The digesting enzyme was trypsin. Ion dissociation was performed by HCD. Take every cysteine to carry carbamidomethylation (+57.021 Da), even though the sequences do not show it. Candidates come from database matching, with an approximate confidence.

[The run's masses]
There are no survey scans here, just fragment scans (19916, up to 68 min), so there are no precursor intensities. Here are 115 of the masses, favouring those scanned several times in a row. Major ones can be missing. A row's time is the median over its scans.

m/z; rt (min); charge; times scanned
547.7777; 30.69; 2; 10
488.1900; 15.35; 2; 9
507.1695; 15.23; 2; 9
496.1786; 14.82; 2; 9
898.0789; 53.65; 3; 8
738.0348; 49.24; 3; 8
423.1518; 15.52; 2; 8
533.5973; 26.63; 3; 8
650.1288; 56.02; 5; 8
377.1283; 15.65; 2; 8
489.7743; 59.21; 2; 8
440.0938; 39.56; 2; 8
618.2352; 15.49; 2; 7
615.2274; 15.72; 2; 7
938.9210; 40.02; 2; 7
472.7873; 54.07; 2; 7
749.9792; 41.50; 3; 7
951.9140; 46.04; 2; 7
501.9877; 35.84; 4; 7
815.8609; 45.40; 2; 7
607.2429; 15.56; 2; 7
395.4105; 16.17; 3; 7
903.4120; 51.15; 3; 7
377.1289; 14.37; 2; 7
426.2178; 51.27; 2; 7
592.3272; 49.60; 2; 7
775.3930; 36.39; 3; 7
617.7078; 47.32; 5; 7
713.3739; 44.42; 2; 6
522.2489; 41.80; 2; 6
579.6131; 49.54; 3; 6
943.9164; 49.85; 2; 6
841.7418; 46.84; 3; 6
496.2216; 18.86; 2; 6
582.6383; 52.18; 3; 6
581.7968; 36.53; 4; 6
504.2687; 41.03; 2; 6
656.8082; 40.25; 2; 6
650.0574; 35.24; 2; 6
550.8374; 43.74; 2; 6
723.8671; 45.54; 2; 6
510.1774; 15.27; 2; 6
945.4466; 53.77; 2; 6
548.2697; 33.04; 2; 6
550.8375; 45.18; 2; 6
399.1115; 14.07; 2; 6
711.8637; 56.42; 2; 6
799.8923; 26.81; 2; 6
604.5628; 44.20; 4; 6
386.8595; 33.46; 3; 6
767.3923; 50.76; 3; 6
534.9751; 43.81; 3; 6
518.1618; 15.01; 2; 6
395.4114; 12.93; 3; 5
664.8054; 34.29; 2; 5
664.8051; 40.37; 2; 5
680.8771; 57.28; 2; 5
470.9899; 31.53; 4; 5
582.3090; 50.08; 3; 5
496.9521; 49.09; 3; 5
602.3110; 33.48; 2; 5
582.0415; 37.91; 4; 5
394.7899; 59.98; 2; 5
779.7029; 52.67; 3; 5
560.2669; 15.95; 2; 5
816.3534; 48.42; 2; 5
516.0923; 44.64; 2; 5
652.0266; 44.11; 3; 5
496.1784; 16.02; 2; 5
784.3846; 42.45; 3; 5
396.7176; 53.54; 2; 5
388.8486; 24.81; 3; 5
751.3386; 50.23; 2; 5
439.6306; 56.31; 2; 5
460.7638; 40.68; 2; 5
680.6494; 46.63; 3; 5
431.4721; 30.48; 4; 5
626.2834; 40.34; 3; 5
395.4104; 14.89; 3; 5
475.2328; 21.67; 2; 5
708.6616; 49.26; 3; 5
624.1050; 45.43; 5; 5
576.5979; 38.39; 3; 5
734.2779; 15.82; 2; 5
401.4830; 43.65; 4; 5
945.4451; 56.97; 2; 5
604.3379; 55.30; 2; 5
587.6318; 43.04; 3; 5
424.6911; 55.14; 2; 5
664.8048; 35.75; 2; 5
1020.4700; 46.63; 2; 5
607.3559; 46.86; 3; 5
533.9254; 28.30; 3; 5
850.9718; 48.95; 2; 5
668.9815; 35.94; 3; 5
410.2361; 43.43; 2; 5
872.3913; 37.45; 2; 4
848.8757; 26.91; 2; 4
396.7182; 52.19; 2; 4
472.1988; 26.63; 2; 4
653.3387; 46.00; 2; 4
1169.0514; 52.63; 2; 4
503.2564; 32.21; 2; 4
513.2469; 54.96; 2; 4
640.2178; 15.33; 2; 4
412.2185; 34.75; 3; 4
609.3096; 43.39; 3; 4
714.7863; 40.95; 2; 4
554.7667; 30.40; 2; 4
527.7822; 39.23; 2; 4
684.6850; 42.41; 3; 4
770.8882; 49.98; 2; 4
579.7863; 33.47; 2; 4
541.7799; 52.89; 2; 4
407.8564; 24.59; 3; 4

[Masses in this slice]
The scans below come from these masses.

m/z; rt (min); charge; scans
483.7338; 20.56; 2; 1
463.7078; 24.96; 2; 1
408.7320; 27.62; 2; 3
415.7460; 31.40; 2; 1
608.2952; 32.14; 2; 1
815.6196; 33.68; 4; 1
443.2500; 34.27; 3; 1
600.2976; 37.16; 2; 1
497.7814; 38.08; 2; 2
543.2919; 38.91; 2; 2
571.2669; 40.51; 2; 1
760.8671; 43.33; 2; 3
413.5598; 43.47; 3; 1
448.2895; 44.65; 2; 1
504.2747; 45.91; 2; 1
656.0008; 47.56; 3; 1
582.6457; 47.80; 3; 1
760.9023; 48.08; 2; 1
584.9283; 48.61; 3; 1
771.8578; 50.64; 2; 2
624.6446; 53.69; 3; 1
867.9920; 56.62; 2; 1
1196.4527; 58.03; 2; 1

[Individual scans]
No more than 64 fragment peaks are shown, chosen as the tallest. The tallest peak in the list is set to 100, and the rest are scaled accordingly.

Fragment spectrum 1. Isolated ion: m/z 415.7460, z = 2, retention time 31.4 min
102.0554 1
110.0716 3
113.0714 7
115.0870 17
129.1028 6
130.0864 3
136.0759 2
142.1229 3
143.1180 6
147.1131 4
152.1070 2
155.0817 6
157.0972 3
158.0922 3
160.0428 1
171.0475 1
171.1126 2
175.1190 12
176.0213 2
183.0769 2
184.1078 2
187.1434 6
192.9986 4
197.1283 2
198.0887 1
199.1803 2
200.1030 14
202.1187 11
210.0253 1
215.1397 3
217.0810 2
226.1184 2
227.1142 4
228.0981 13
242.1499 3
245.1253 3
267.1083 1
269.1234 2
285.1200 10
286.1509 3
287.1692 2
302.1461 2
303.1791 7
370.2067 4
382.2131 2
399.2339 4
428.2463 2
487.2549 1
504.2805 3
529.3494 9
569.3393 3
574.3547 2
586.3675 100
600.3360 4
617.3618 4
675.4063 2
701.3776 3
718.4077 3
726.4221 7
Ions assigned: none
Rank 1: unidentified

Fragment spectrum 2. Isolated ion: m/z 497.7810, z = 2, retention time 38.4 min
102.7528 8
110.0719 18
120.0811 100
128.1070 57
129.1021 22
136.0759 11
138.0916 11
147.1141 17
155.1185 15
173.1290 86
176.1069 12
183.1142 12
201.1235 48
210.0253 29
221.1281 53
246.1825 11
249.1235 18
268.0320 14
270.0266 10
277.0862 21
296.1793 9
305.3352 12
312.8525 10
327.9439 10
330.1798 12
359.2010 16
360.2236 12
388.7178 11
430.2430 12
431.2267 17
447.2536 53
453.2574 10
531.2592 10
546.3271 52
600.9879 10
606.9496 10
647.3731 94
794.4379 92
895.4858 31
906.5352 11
Ions assigned: {"imm. F": 120.0811, "y(1)-H2O": 129.1021, "y(1)": 147.1141, "a(2)": 173.1290, "b(2)-H2O": 183.1142, "b(2)": 201.1235, "internal-TF-CO": 221.1281, "y(2)": 246.1825, "internal-TF": 249.1235, "b(3)-H2O": 330.1798, "y(3)": 360.2236, "y(7)-H2O++": 388.7178, "b(4)-H2O": 431.2267, "y(4)": 447.2536, "y(5)": 546.3271, "y(6)": 647.3731, "y(7)": 794.4379, "y(8)": 895.4858}
Rank 1: VTFTVSNVK
Probability: 99%

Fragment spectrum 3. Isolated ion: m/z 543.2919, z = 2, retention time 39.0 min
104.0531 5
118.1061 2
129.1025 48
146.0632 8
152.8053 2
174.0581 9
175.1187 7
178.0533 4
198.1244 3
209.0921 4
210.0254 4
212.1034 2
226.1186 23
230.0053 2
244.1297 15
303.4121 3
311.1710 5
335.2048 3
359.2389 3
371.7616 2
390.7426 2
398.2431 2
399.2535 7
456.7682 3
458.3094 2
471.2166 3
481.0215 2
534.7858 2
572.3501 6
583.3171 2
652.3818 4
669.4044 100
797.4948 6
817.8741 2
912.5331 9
Ions assigned: {"imm. M": 104.0531, "a(1)": 146.0632, "b(1)": 174.0581, "y(1)": 175.1187, "internal-PN": 212.1034, "internal-DK": 244.1297, "internal-PNV": 311.1710, "y(6)++": 335.2048, "y(3)": 359.2389, "y(7)-NH3++": 390.7426, "y(7)++": 399.2535, "y(8)++": 456.7682, "y(4)": 458.3094, "y(5)": 572.3501, "y(6)-NH3": 652.3818, "y(6)": 669.4044, "y(7)": 797.4948, "y(8)": 912.5331}
Rank 1: [Acetyl]-MDKPNVLAR
Probability: 99%

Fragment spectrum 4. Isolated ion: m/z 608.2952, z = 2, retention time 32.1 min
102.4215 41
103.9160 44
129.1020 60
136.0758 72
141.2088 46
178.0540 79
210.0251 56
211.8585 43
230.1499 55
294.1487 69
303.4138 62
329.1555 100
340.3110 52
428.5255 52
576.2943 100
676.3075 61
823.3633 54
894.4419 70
Ions assigned: {"y(1)-H2O": 129.1020, "imm. Y": 136.0758, "y(2)-CH4SO": 230.1499, "y(2)": 294.1487, "b(3)": 329.1555, "p-CH4SO++": 576.2943, "b(6)": 676.3075, "b(7)": 823.3633}
Rank 1: RGDPSYFVM[Oxidation]K
Probability: 90%

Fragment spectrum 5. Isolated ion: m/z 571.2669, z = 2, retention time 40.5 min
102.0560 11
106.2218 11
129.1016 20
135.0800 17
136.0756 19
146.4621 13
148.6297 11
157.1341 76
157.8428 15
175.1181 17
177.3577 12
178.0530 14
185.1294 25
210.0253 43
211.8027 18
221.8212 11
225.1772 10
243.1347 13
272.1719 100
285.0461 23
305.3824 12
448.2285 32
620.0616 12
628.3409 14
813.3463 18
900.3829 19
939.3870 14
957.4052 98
Ions assigned: {"imm. Y": 136.0756, "a(2)": 157.1341, "y(1)": 175.1181, "b(2)": 185.1294, "y(3)": 448.2285, "y(6)": 813.3463, "y(7)": 900.3829, "y(8)-H2O": 939.3870, "y(8)": 957.4052}
Rank 1: ALGSSYDWSR
Probability: 99%

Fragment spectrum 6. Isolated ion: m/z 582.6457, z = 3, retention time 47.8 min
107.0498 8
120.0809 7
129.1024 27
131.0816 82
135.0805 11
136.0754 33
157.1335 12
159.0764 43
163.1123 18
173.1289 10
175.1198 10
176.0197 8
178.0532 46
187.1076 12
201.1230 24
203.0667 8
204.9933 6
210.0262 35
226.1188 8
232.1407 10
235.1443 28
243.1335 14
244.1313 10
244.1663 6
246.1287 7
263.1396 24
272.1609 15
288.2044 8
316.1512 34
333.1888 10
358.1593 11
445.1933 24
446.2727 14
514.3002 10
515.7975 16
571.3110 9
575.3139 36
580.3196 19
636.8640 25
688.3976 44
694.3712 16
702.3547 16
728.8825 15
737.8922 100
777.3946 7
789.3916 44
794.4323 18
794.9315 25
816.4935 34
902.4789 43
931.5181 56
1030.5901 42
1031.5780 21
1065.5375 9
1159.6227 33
Ions assigned: {"a(2)": 131.0816, "b(2)": 159.0764, "internal-IS-CO": 173.1289, "y(1)": 175.1198, "internal-IS": 201.1230, "internal-SD": 203.0667, "y(2)": 232.1407, "internal-IE": 243.1335, "internal-DK": 244.1313, "a(3)": 244.1663, "b(3)": 272.1609, "internal-ISD": 316.1512, "y(3)": 333.1888, "internal-DIE": 358.1593, "internal-SDIE": 445.1933, "y(4)": 446.2727, "y(9)++": 515.7975, "y(10)-H2O++": 571.3110, "y(5)": 575.3139, "y(10)++": 580.3196, "y(11)++": 636.8640, "y(6)": 688.3976, "y(12)++": 694.3712, "y(13)-H2O++": 728.8825, "y(13)++": 737.8922, "y(14)++": 794.4323, "y(14)++ 13C": 794.9315, "y(7)": 816.4935, "y(8)": 931.5181, "y(9)": 1030.5901, "y(10)": 1159.6227}
Rank 1: SAISDIEVDKIELTGR
Probability: 75%
Not ruled out: SAISDIEVDKLELTGR [25%]
These differ only by I and L, which have the same mass.

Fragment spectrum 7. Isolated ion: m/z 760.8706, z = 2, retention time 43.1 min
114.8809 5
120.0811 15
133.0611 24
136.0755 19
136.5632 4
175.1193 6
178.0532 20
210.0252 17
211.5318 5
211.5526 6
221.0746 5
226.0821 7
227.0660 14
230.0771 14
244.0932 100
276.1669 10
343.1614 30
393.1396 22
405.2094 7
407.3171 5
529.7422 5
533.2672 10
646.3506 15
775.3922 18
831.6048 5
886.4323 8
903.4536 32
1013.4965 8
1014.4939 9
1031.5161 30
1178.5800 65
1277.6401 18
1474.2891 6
Ions assigned: {"imm. F": 120.0811, "y(1)": 175.1193, "b(2)-H2O": 226.0821, "b(2)-NH3": 227.0660, "b(2)": 244.0932, "y(2)": 276.1669, "b(3)": 343.1614, "y(3)": 405.2094, "y(4)": 533.2672, "y(5)": 646.3506, "y(6)": 775.3922, "y(7)-NH3": 886.4323, "y(7)": 903.4536, "y(8)-H2O": 1013.4965, "y(8)-NH3": 1014.4939, "y(8)": 1031.5161, "y(9)": 1178.5800, "y(10)": 1277.6401}
Rank 1: DQVFQQELQETR
Probability: 99%

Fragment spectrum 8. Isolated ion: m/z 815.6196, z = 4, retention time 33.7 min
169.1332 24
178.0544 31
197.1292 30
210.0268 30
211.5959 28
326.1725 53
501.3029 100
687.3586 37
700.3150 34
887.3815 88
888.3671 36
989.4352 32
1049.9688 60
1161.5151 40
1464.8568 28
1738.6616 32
Ions assigned: {"internal-PV-CO": 169.1332, "internal-PV": 197.1292, "y(4)": 501.3029, "b(6)": 687.3586, "y(19)+++": 700.3150, "y(16)++": 887.3815, "y(8)": 989.4352, "y(19)++": 1049.9688, "b(12)": 1161.5151}
Rank 1: KTQTEVGSGDGTPVEPESAAEAEEEDDPKEK
Probability: 60%
Not ruled out: anything else [40%]

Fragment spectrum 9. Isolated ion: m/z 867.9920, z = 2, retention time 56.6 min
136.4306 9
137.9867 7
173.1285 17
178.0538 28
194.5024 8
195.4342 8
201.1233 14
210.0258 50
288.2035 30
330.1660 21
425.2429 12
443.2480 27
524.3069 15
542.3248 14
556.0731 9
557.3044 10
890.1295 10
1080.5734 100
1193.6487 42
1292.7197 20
Ions assigned: {"a(2)": 173.1285, "b(2)": 201.1233, "y(2)": 288.2035, "b(3)": 330.1660, "b(4)-H2O": 425.2429, "b(4)": 443.2480, "b(5)-H2O": 524.3069, "b(5)": 542.3248, "y(5)": 557.3044, "y(10)": 1080.5734, "y(11)": 1193.6487, "y(12)": 1292.7197}
Rank 1: TVELVLPANLQPGDLR
Probability: 90%

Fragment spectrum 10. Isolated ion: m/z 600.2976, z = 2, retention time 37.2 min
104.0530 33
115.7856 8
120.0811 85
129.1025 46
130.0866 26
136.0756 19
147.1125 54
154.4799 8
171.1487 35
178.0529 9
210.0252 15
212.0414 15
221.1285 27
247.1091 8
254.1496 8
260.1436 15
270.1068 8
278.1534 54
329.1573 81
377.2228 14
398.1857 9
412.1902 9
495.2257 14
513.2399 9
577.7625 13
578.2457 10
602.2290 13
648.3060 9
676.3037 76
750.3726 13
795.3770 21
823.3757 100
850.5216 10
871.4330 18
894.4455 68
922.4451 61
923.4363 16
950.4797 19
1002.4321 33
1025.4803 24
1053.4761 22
Compared with scan 4, the neutral mass is about 16.00 Da lighter. Recurring here: that scan's b(3), b(6) and b(7). Moved by the same mass: that scan's y(2) to 278.1534.
Ions assigned: {"imm. M": 104.0530, "imm. F": 120.0811, "y(1)-H2O": 129.1025, "y(1)-NH3": 130.0866, "imm. Y": 136.0756, "y(1)": 147.1125, "y(2)-H2O": 260.1436, "internal-GDP": 270.1068, "y(2)": 278.1534, "b(3)": 329.1573, "y(3)": 377.2228, "b(7)++": 412.1902, "b(5)-H2O": 495.2257, "b(5)": 513.2399, "a(6)": 648.3060, "b(6)": 676.3037, "a(7)": 795.3770, "b(7)": 823.3757, "y(7)": 871.4330, "a(8)": 894.4455, "b(8)": 922.4451, "y(9)-H2O": 1025.4803, "b(9)": 1053.4761}
Rank 1: RGDPSYFVMK
Probability: 99%

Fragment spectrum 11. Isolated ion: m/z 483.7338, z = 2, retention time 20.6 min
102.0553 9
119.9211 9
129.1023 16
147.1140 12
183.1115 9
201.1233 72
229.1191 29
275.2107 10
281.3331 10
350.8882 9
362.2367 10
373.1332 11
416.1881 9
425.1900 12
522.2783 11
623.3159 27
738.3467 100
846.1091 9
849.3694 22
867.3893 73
Ions assigned: {"imm. E": 102.0553, "y(1)-H2O": 129.1023, "y(1)": 147.1140, "a(2)": 201.1233, "b(2)": 229.1191, "y(2)": 275.2107, "y(3)": 362.2367, "y(7)-H2O++": 425.1900, "y(4)": 522.2783, "y(5)": 623.3159, "y(6)": 738.3467, "y(7)-H2O": 849.3694, "y(7)": 867.3893}
Rank 1: VEDTCSKK
Probability: 99%

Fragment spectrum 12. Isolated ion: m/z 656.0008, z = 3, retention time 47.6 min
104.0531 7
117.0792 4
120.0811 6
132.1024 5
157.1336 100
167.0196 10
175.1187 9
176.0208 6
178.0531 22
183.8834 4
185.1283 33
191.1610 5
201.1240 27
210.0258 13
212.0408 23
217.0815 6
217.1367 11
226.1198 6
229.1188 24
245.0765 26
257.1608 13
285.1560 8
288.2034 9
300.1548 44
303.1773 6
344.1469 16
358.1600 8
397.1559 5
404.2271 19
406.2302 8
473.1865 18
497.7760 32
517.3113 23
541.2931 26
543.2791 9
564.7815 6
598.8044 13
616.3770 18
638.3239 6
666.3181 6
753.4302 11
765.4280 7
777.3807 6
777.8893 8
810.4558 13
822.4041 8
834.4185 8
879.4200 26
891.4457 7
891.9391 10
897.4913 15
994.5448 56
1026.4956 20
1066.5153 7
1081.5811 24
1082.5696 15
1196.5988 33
Ions assigned: {"a(2)": 157.1336, "y(1)": 175.1187, "b(2)": 185.1283, "internal-ID-CO": 201.1240, "internal-DE-CO": 217.0815, "internal-ID": 229.1188, "internal-DE": 245.0765, "b(3)": 300.1548, "y(3)": 303.1773, "internal-DLD": 344.1469, "internal-LDE": 358.1600, "y(4)": 404.2271, "internal-DLDE": 473.1865, "y(10)++": 497.7760, "y(5)": 517.3113, "y(11)++": 541.2931, "y(12)++": 598.8044, "y(6)": 616.3770, "y(7)": 753.4302, "y(15)++": 777.3807, "y(15)++ 13C": 777.8893, "y(8)": 810.4558, "y(17)++": 891.4457, "y(9)": 897.4913, "y(10)": 994.5448, "y(11)": 1081.5811, "y(12)": 1196.5988}
Rank 1: AIDLDELDSPSGHVLTGAR
Probability: 99%

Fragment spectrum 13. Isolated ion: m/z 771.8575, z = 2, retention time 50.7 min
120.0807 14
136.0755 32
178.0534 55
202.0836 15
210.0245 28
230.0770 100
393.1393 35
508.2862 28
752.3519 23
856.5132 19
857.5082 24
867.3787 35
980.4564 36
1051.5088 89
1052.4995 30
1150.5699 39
Ions assigned: {"imm. Y": 136.0755, "a(2)": 202.0836, "b(2)": 230.0770, "b(3)": 393.1393, "y(4)": 508.2862, "y(6)": 752.3519, "y(7)": 867.3787, "y(8)": 980.4564, "y(9)": 1051.5088, "y(10)": 1150.5699}
Rank 1: DNYVALDEDYGLR
Probability: 99%

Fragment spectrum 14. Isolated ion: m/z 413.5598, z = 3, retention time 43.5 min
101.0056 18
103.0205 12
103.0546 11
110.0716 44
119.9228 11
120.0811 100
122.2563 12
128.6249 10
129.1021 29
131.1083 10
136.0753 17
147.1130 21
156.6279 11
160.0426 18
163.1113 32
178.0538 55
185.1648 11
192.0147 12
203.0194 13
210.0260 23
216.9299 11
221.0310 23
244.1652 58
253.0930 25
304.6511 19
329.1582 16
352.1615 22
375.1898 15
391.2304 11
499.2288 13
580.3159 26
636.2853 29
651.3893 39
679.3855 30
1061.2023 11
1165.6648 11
Ions assigned: {"imm. H": 110.0716, "imm. F": 120.0811, "y(1)-H2O": 129.1021, "y(1)": 147.1130, "y(2)": 244.1652, "b(2)": 253.0930, "b(3)": 352.1615, "b(6)++": 375.1898, "y(3)": 391.2304, "b(4)": 499.2288, "b(5)": 636.2853}
Rank 1: DHVFHLVFPK
Probability: 99%

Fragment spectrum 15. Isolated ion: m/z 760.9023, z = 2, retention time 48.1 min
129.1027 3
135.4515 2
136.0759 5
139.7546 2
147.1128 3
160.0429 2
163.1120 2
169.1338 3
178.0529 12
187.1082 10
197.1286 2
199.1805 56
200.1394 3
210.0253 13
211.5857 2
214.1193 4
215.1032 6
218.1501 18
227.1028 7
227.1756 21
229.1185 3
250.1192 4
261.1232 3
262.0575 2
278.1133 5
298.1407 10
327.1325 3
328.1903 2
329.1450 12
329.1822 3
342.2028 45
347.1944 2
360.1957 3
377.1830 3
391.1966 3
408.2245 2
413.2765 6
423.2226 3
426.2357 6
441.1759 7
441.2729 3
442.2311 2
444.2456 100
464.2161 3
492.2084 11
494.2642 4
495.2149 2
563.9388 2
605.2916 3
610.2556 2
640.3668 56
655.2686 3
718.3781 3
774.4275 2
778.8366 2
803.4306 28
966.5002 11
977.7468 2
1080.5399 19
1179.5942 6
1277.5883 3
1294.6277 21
Ions assigned: {"y(1)-H2O": 129.1027, "imm. Y": 136.0759, "y(1)": 147.1128, "internal-PV-CO": 169.1338, "internal-DV-CO": 187.1082, "internal-PV": 197.1286, "a(2)": 199.1805, "y(2)-H2O": 200.1394, "internal-VN": 214.1193, "internal-DV": 215.1032, "y(2)": 218.1501, "internal-PE": 227.1028, "b(2)": 227.1756, "internal-ID": 229.1185, "internal-NY-CO": 250.1192, "internal-YP": 261.1232, "internal-NY": 278.1133, "internal-PEA": 298.1407, "internal-YY": 327.1325, "internal-DVN": 329.1450, "y(3)-H2O": 329.1822, "b(3)": 342.2028, "y(3)": 347.1944, "internal-VNY": 377.1830, "a(4)": 413.2765, "internal-PVPE": 423.2226, "y(4)-H2O": 426.2357, "internal-NYY": 441.1759, "b(4)": 441.2729, "internal-IDVN": 442.2311, "y(4)": 444.2456, "internal-DVNY": 492.2084, "internal-PVPEA": 494.2642, "y(6)": 640.3668, "b(6)": 718.3781, "y(7)": 803.4306, "y(8)": 966.5002, "y(9)": 1080.5399, "y(11)": 1294.6277}
Rank 1: IIDVNYYPVPEAK
Probability: 99%

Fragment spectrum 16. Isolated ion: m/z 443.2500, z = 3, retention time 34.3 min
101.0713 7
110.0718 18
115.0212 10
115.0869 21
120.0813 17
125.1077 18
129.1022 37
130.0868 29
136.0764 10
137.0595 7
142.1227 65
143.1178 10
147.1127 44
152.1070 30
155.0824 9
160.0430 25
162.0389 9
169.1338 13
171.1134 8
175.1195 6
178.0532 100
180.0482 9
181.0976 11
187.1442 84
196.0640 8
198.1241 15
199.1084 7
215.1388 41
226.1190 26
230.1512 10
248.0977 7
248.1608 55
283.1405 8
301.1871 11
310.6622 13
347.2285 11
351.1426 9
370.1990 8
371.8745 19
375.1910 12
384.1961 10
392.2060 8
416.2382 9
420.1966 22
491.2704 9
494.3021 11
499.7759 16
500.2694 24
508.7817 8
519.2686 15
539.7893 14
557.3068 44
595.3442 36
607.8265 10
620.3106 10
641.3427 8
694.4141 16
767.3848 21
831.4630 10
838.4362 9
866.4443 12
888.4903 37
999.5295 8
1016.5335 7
Ions assigned: {"imm. Q": 101.0713, "imm. H": 110.0718, "imm. F": 120.0813, "y(1)-H2O": 129.1022, "y(1)-NH3": 130.0868, "y(1)": 147.1127, "internal-TP-CO": 171.1134, "internal-TP-H2O": 181.0976, "a(2)": 187.1442, "internal-PQ-CO": 198.1241, "internal-TP": 199.1084, "b(2)": 215.1388, "internal-PQ": 226.1190, "y(2)-H2O": 230.1512, "y(2)": 248.1608, "internal-PQG": 283.1405, "y(3)": 347.2285, "y(10)+++": 371.8745, "y(7)++": 416.2382, "internal-PQGH": 420.1966, "b(9)++": 491.2704, "y(4)": 494.3021, "y(9)-H2O++": 499.7759, "y(9)-NH3++": 500.2694, "y(9)++": 508.7817, "internal-PQGHV": 519.2686, "y(10)++": 557.3068, "y(5)": 595.3442, "y(11)++": 607.8265, "internal-PQGHVT": 620.3106, "y(6)": 694.4141, "y(7)": 831.4630, "y(8)": 888.4903, "y(9)-NH3": 999.5295, "y(9)": 1016.5335}
Rank 1: LTPQGHVTFVTK
Probability: 99%

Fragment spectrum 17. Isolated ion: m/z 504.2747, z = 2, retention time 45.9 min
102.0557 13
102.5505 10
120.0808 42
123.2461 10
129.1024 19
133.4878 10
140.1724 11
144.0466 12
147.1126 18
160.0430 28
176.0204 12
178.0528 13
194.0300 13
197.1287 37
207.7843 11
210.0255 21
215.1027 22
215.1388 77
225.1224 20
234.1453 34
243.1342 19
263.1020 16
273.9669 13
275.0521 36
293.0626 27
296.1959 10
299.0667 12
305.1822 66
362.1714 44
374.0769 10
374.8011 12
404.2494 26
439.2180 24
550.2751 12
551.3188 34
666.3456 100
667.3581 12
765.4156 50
Ions assigned: {"a(1)": 102.0557, "imm. F": 120.0808, "y(1)-H2O": 129.1024, "y(1)": 147.1126, "internal-VD": 215.1027, "a(2)": 215.1388, "b(2)-H2O": 225.1224, "y(2)": 234.1453, "b(2)": 243.1342, "internal-DF": 263.1020, "y(3)": 305.1822, "internal-VDF": 362.1714, "y(4)": 404.2494, "b(4)-H2O": 439.2180, "y(5)": 551.3188, "y(6)": 666.3456, "y(7)": 765.4156}
Rank 1: ELVDFVASK
Probability: 99%

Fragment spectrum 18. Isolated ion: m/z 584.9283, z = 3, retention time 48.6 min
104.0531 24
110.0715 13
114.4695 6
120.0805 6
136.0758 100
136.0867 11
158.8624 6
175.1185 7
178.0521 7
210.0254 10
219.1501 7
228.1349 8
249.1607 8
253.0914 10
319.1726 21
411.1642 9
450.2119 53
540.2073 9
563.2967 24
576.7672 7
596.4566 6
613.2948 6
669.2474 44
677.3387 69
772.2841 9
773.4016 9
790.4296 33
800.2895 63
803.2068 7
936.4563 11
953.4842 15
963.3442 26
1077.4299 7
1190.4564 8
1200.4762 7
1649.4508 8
Ions assigned: {"imm. M": 104.0531, "imm. H": 110.0715, "imm. Y": 136.0758, "y(1)": 175.1185, "internal-LN": 228.1349, "b(2)": 253.0914, "y(3)": 319.1726, "b(4)": 411.1642, "y(4)": 450.2119, "b(5)": 540.2073, "y(5)": 563.2967, "b(6)": 669.2474, "y(6)": 677.3387, "y(7)-NH3": 773.4016, "y(7)": 790.4296, "b(7)": 800.2895, "y(8)-NH3": 936.4563, "y(8)": 953.4842, "b(8)": 963.3442}
Rank 1: HDASEEMYLNIMSGR
Probability: 99%

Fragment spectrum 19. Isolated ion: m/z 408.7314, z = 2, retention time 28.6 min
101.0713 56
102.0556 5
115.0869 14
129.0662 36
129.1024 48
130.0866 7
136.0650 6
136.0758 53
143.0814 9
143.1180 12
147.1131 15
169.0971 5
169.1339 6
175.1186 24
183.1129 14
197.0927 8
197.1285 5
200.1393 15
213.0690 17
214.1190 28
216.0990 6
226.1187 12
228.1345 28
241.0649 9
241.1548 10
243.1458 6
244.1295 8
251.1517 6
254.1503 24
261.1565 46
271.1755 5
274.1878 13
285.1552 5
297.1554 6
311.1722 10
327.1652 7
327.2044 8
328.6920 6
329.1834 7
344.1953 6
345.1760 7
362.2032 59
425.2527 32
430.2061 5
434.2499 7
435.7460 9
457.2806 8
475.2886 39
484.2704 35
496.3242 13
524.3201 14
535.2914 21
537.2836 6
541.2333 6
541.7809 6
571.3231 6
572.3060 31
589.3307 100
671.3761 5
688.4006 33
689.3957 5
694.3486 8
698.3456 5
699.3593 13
Ions assigned: {"a(2)": 101.0713, "b(2)": 129.0662, "y(1)-H2O": 129.1024, "y(1)-NH3": 130.0866, "y(1)": 147.1131, "a(3)": 200.1393, "internal-VN": 214.1190, "internal-TN": 216.0990, "b(3)": 228.1345, "y(2)-H2O": 243.1458, "y(2)-NH3": 244.1295, "y(2)": 261.1565, "internal-AVN": 285.1552, "internal-NLT-H2O": 311.1722, "internal-VNL": 327.2044, "internal-NLT": 329.1834, "y(3)-H2O": 344.1953, "y(3)-NH3": 345.1760, "y(3)": 362.2032, "y(4)-H2O": 457.2806, "y(4)": 475.2886, "y(5)-H2O": 571.3231, "y(5)-NH3": 572.3060, "y(5)": 589.3307, "y(6)-NH3": 671.3761, "y(6)": 688.4006}
Rank 1: GAVNLTNK
Probability: 99%

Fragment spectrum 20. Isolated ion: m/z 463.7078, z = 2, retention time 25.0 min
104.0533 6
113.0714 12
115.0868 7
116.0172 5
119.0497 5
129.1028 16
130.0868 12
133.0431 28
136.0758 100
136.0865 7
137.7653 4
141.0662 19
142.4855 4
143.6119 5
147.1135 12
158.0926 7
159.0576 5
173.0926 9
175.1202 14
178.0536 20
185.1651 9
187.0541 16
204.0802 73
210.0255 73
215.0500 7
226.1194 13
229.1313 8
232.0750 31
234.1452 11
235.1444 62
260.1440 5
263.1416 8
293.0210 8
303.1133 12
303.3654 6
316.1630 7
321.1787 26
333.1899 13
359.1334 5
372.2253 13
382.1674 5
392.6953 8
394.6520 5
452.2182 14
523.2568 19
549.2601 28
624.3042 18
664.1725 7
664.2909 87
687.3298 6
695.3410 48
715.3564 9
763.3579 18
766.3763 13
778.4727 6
Ions assigned: {"imm. M": 104.0533, "y(1)-H2O": 129.1028, "y(1)-NH3": 130.0868, "a(1)": 133.0431, "y(1)": 147.1135, "a(2)": 204.0802, "b(2)": 232.0750, "y(2)": 234.1452, "b(3)": 303.1133, "y(3)": 321.1787, "y(4)": 452.2182, "y(5)": 523.2568, "y(6)": 624.3042, "y(7)": 695.3410, "y(8)": 766.3763}
Rank 1: CAATAMSSK
Probability: 99%

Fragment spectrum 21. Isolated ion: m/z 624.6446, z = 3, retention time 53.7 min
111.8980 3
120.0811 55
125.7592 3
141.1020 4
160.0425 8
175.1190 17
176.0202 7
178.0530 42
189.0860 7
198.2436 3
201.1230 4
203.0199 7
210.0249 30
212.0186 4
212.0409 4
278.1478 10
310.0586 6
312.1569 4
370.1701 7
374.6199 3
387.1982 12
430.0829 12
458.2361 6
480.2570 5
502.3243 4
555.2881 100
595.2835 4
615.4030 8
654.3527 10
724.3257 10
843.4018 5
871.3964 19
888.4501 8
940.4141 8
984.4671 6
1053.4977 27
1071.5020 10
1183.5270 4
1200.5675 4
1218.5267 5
Ions assigned: {"imm. F": 120.0811, "y(1)": 175.1190, "internal-LS": 201.1230, "y(5)++": 278.1478, "y(3)-NH3": 370.1701, "y(3)": 387.1982, "y(4)": 458.2361, "b(5)": 480.2570, "y(5)": 555.2881, "b(6)": 595.2835, "y(6)": 654.3527, "b(7)": 724.3257, "a(8)": 843.4018, "b(8)": 871.3964, "y(8)": 888.4501, "b(10)-H2O": 1053.4977, "b(10)": 1071.5020, "b(11)-H2O": 1200.5675}
Rank 1: SVGHVDEFLSFVPAPDR
Probability: 99%

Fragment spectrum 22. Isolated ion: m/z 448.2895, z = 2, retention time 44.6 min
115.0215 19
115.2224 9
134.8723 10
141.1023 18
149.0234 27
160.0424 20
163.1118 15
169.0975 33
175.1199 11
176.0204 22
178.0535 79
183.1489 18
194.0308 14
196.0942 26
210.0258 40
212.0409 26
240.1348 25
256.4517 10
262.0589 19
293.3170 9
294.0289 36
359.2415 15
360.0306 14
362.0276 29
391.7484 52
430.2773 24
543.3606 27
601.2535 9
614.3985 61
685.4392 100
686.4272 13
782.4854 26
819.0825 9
Ions assigned: {"y(1)": 175.1199, "a(2)": 183.1489, "internal-PAA": 240.1348, "y(3)": 359.2415, "y(8)++": 391.7484, "y(4)": 430.2773, "y(5)": 543.3606, "y(6)": 614.3985, "y(7)": 685.4392, "y(8)": 782.4854}
Rank 1: LPAALALAR
Probability: 99%

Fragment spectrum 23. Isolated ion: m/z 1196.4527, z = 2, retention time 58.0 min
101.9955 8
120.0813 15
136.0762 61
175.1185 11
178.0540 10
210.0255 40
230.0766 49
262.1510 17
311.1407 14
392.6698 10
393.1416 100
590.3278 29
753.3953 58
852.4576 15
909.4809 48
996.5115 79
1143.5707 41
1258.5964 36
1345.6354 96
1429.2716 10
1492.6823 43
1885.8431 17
Ions assigned: none
Rank 1: not identified

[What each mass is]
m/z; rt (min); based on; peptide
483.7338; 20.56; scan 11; VEDTCSKK
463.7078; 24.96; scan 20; CAATAMSSK
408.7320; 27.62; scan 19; GAVNLTNK
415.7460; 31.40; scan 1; no label
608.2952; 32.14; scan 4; RGDPSYFVM[Oxidation]K
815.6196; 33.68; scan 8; KTQTEVGSGDGTPVEPESAAEAEEEDDPKEK (uncertain)
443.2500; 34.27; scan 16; LTPQGHVTFVTK
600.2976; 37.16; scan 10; RGDPSYFVMK
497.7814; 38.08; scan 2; VTFTVSNVK
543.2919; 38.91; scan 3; [Acetyl]-MDKPNVLAR
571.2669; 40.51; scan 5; ALGSSYDWSR
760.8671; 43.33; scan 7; DQVFQQELQETR
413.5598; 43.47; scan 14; DHVFHLVFPK
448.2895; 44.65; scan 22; LPAALALAR
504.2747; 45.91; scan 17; ELVDFVASK
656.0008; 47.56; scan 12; AIDLDELDSPSGHVLTGAR
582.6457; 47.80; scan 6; SAISDIEVDKIELTGR (I or L uncertain)
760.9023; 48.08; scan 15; IIDVNYYPVPEAK
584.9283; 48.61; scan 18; HDASEEMYLNIMSGR
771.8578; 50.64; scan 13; DNYVALDEDYGLR
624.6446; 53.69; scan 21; SVGHVDEFLSFVPAPDR
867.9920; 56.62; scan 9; TVELVLPANLQPGDLR
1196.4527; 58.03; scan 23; no label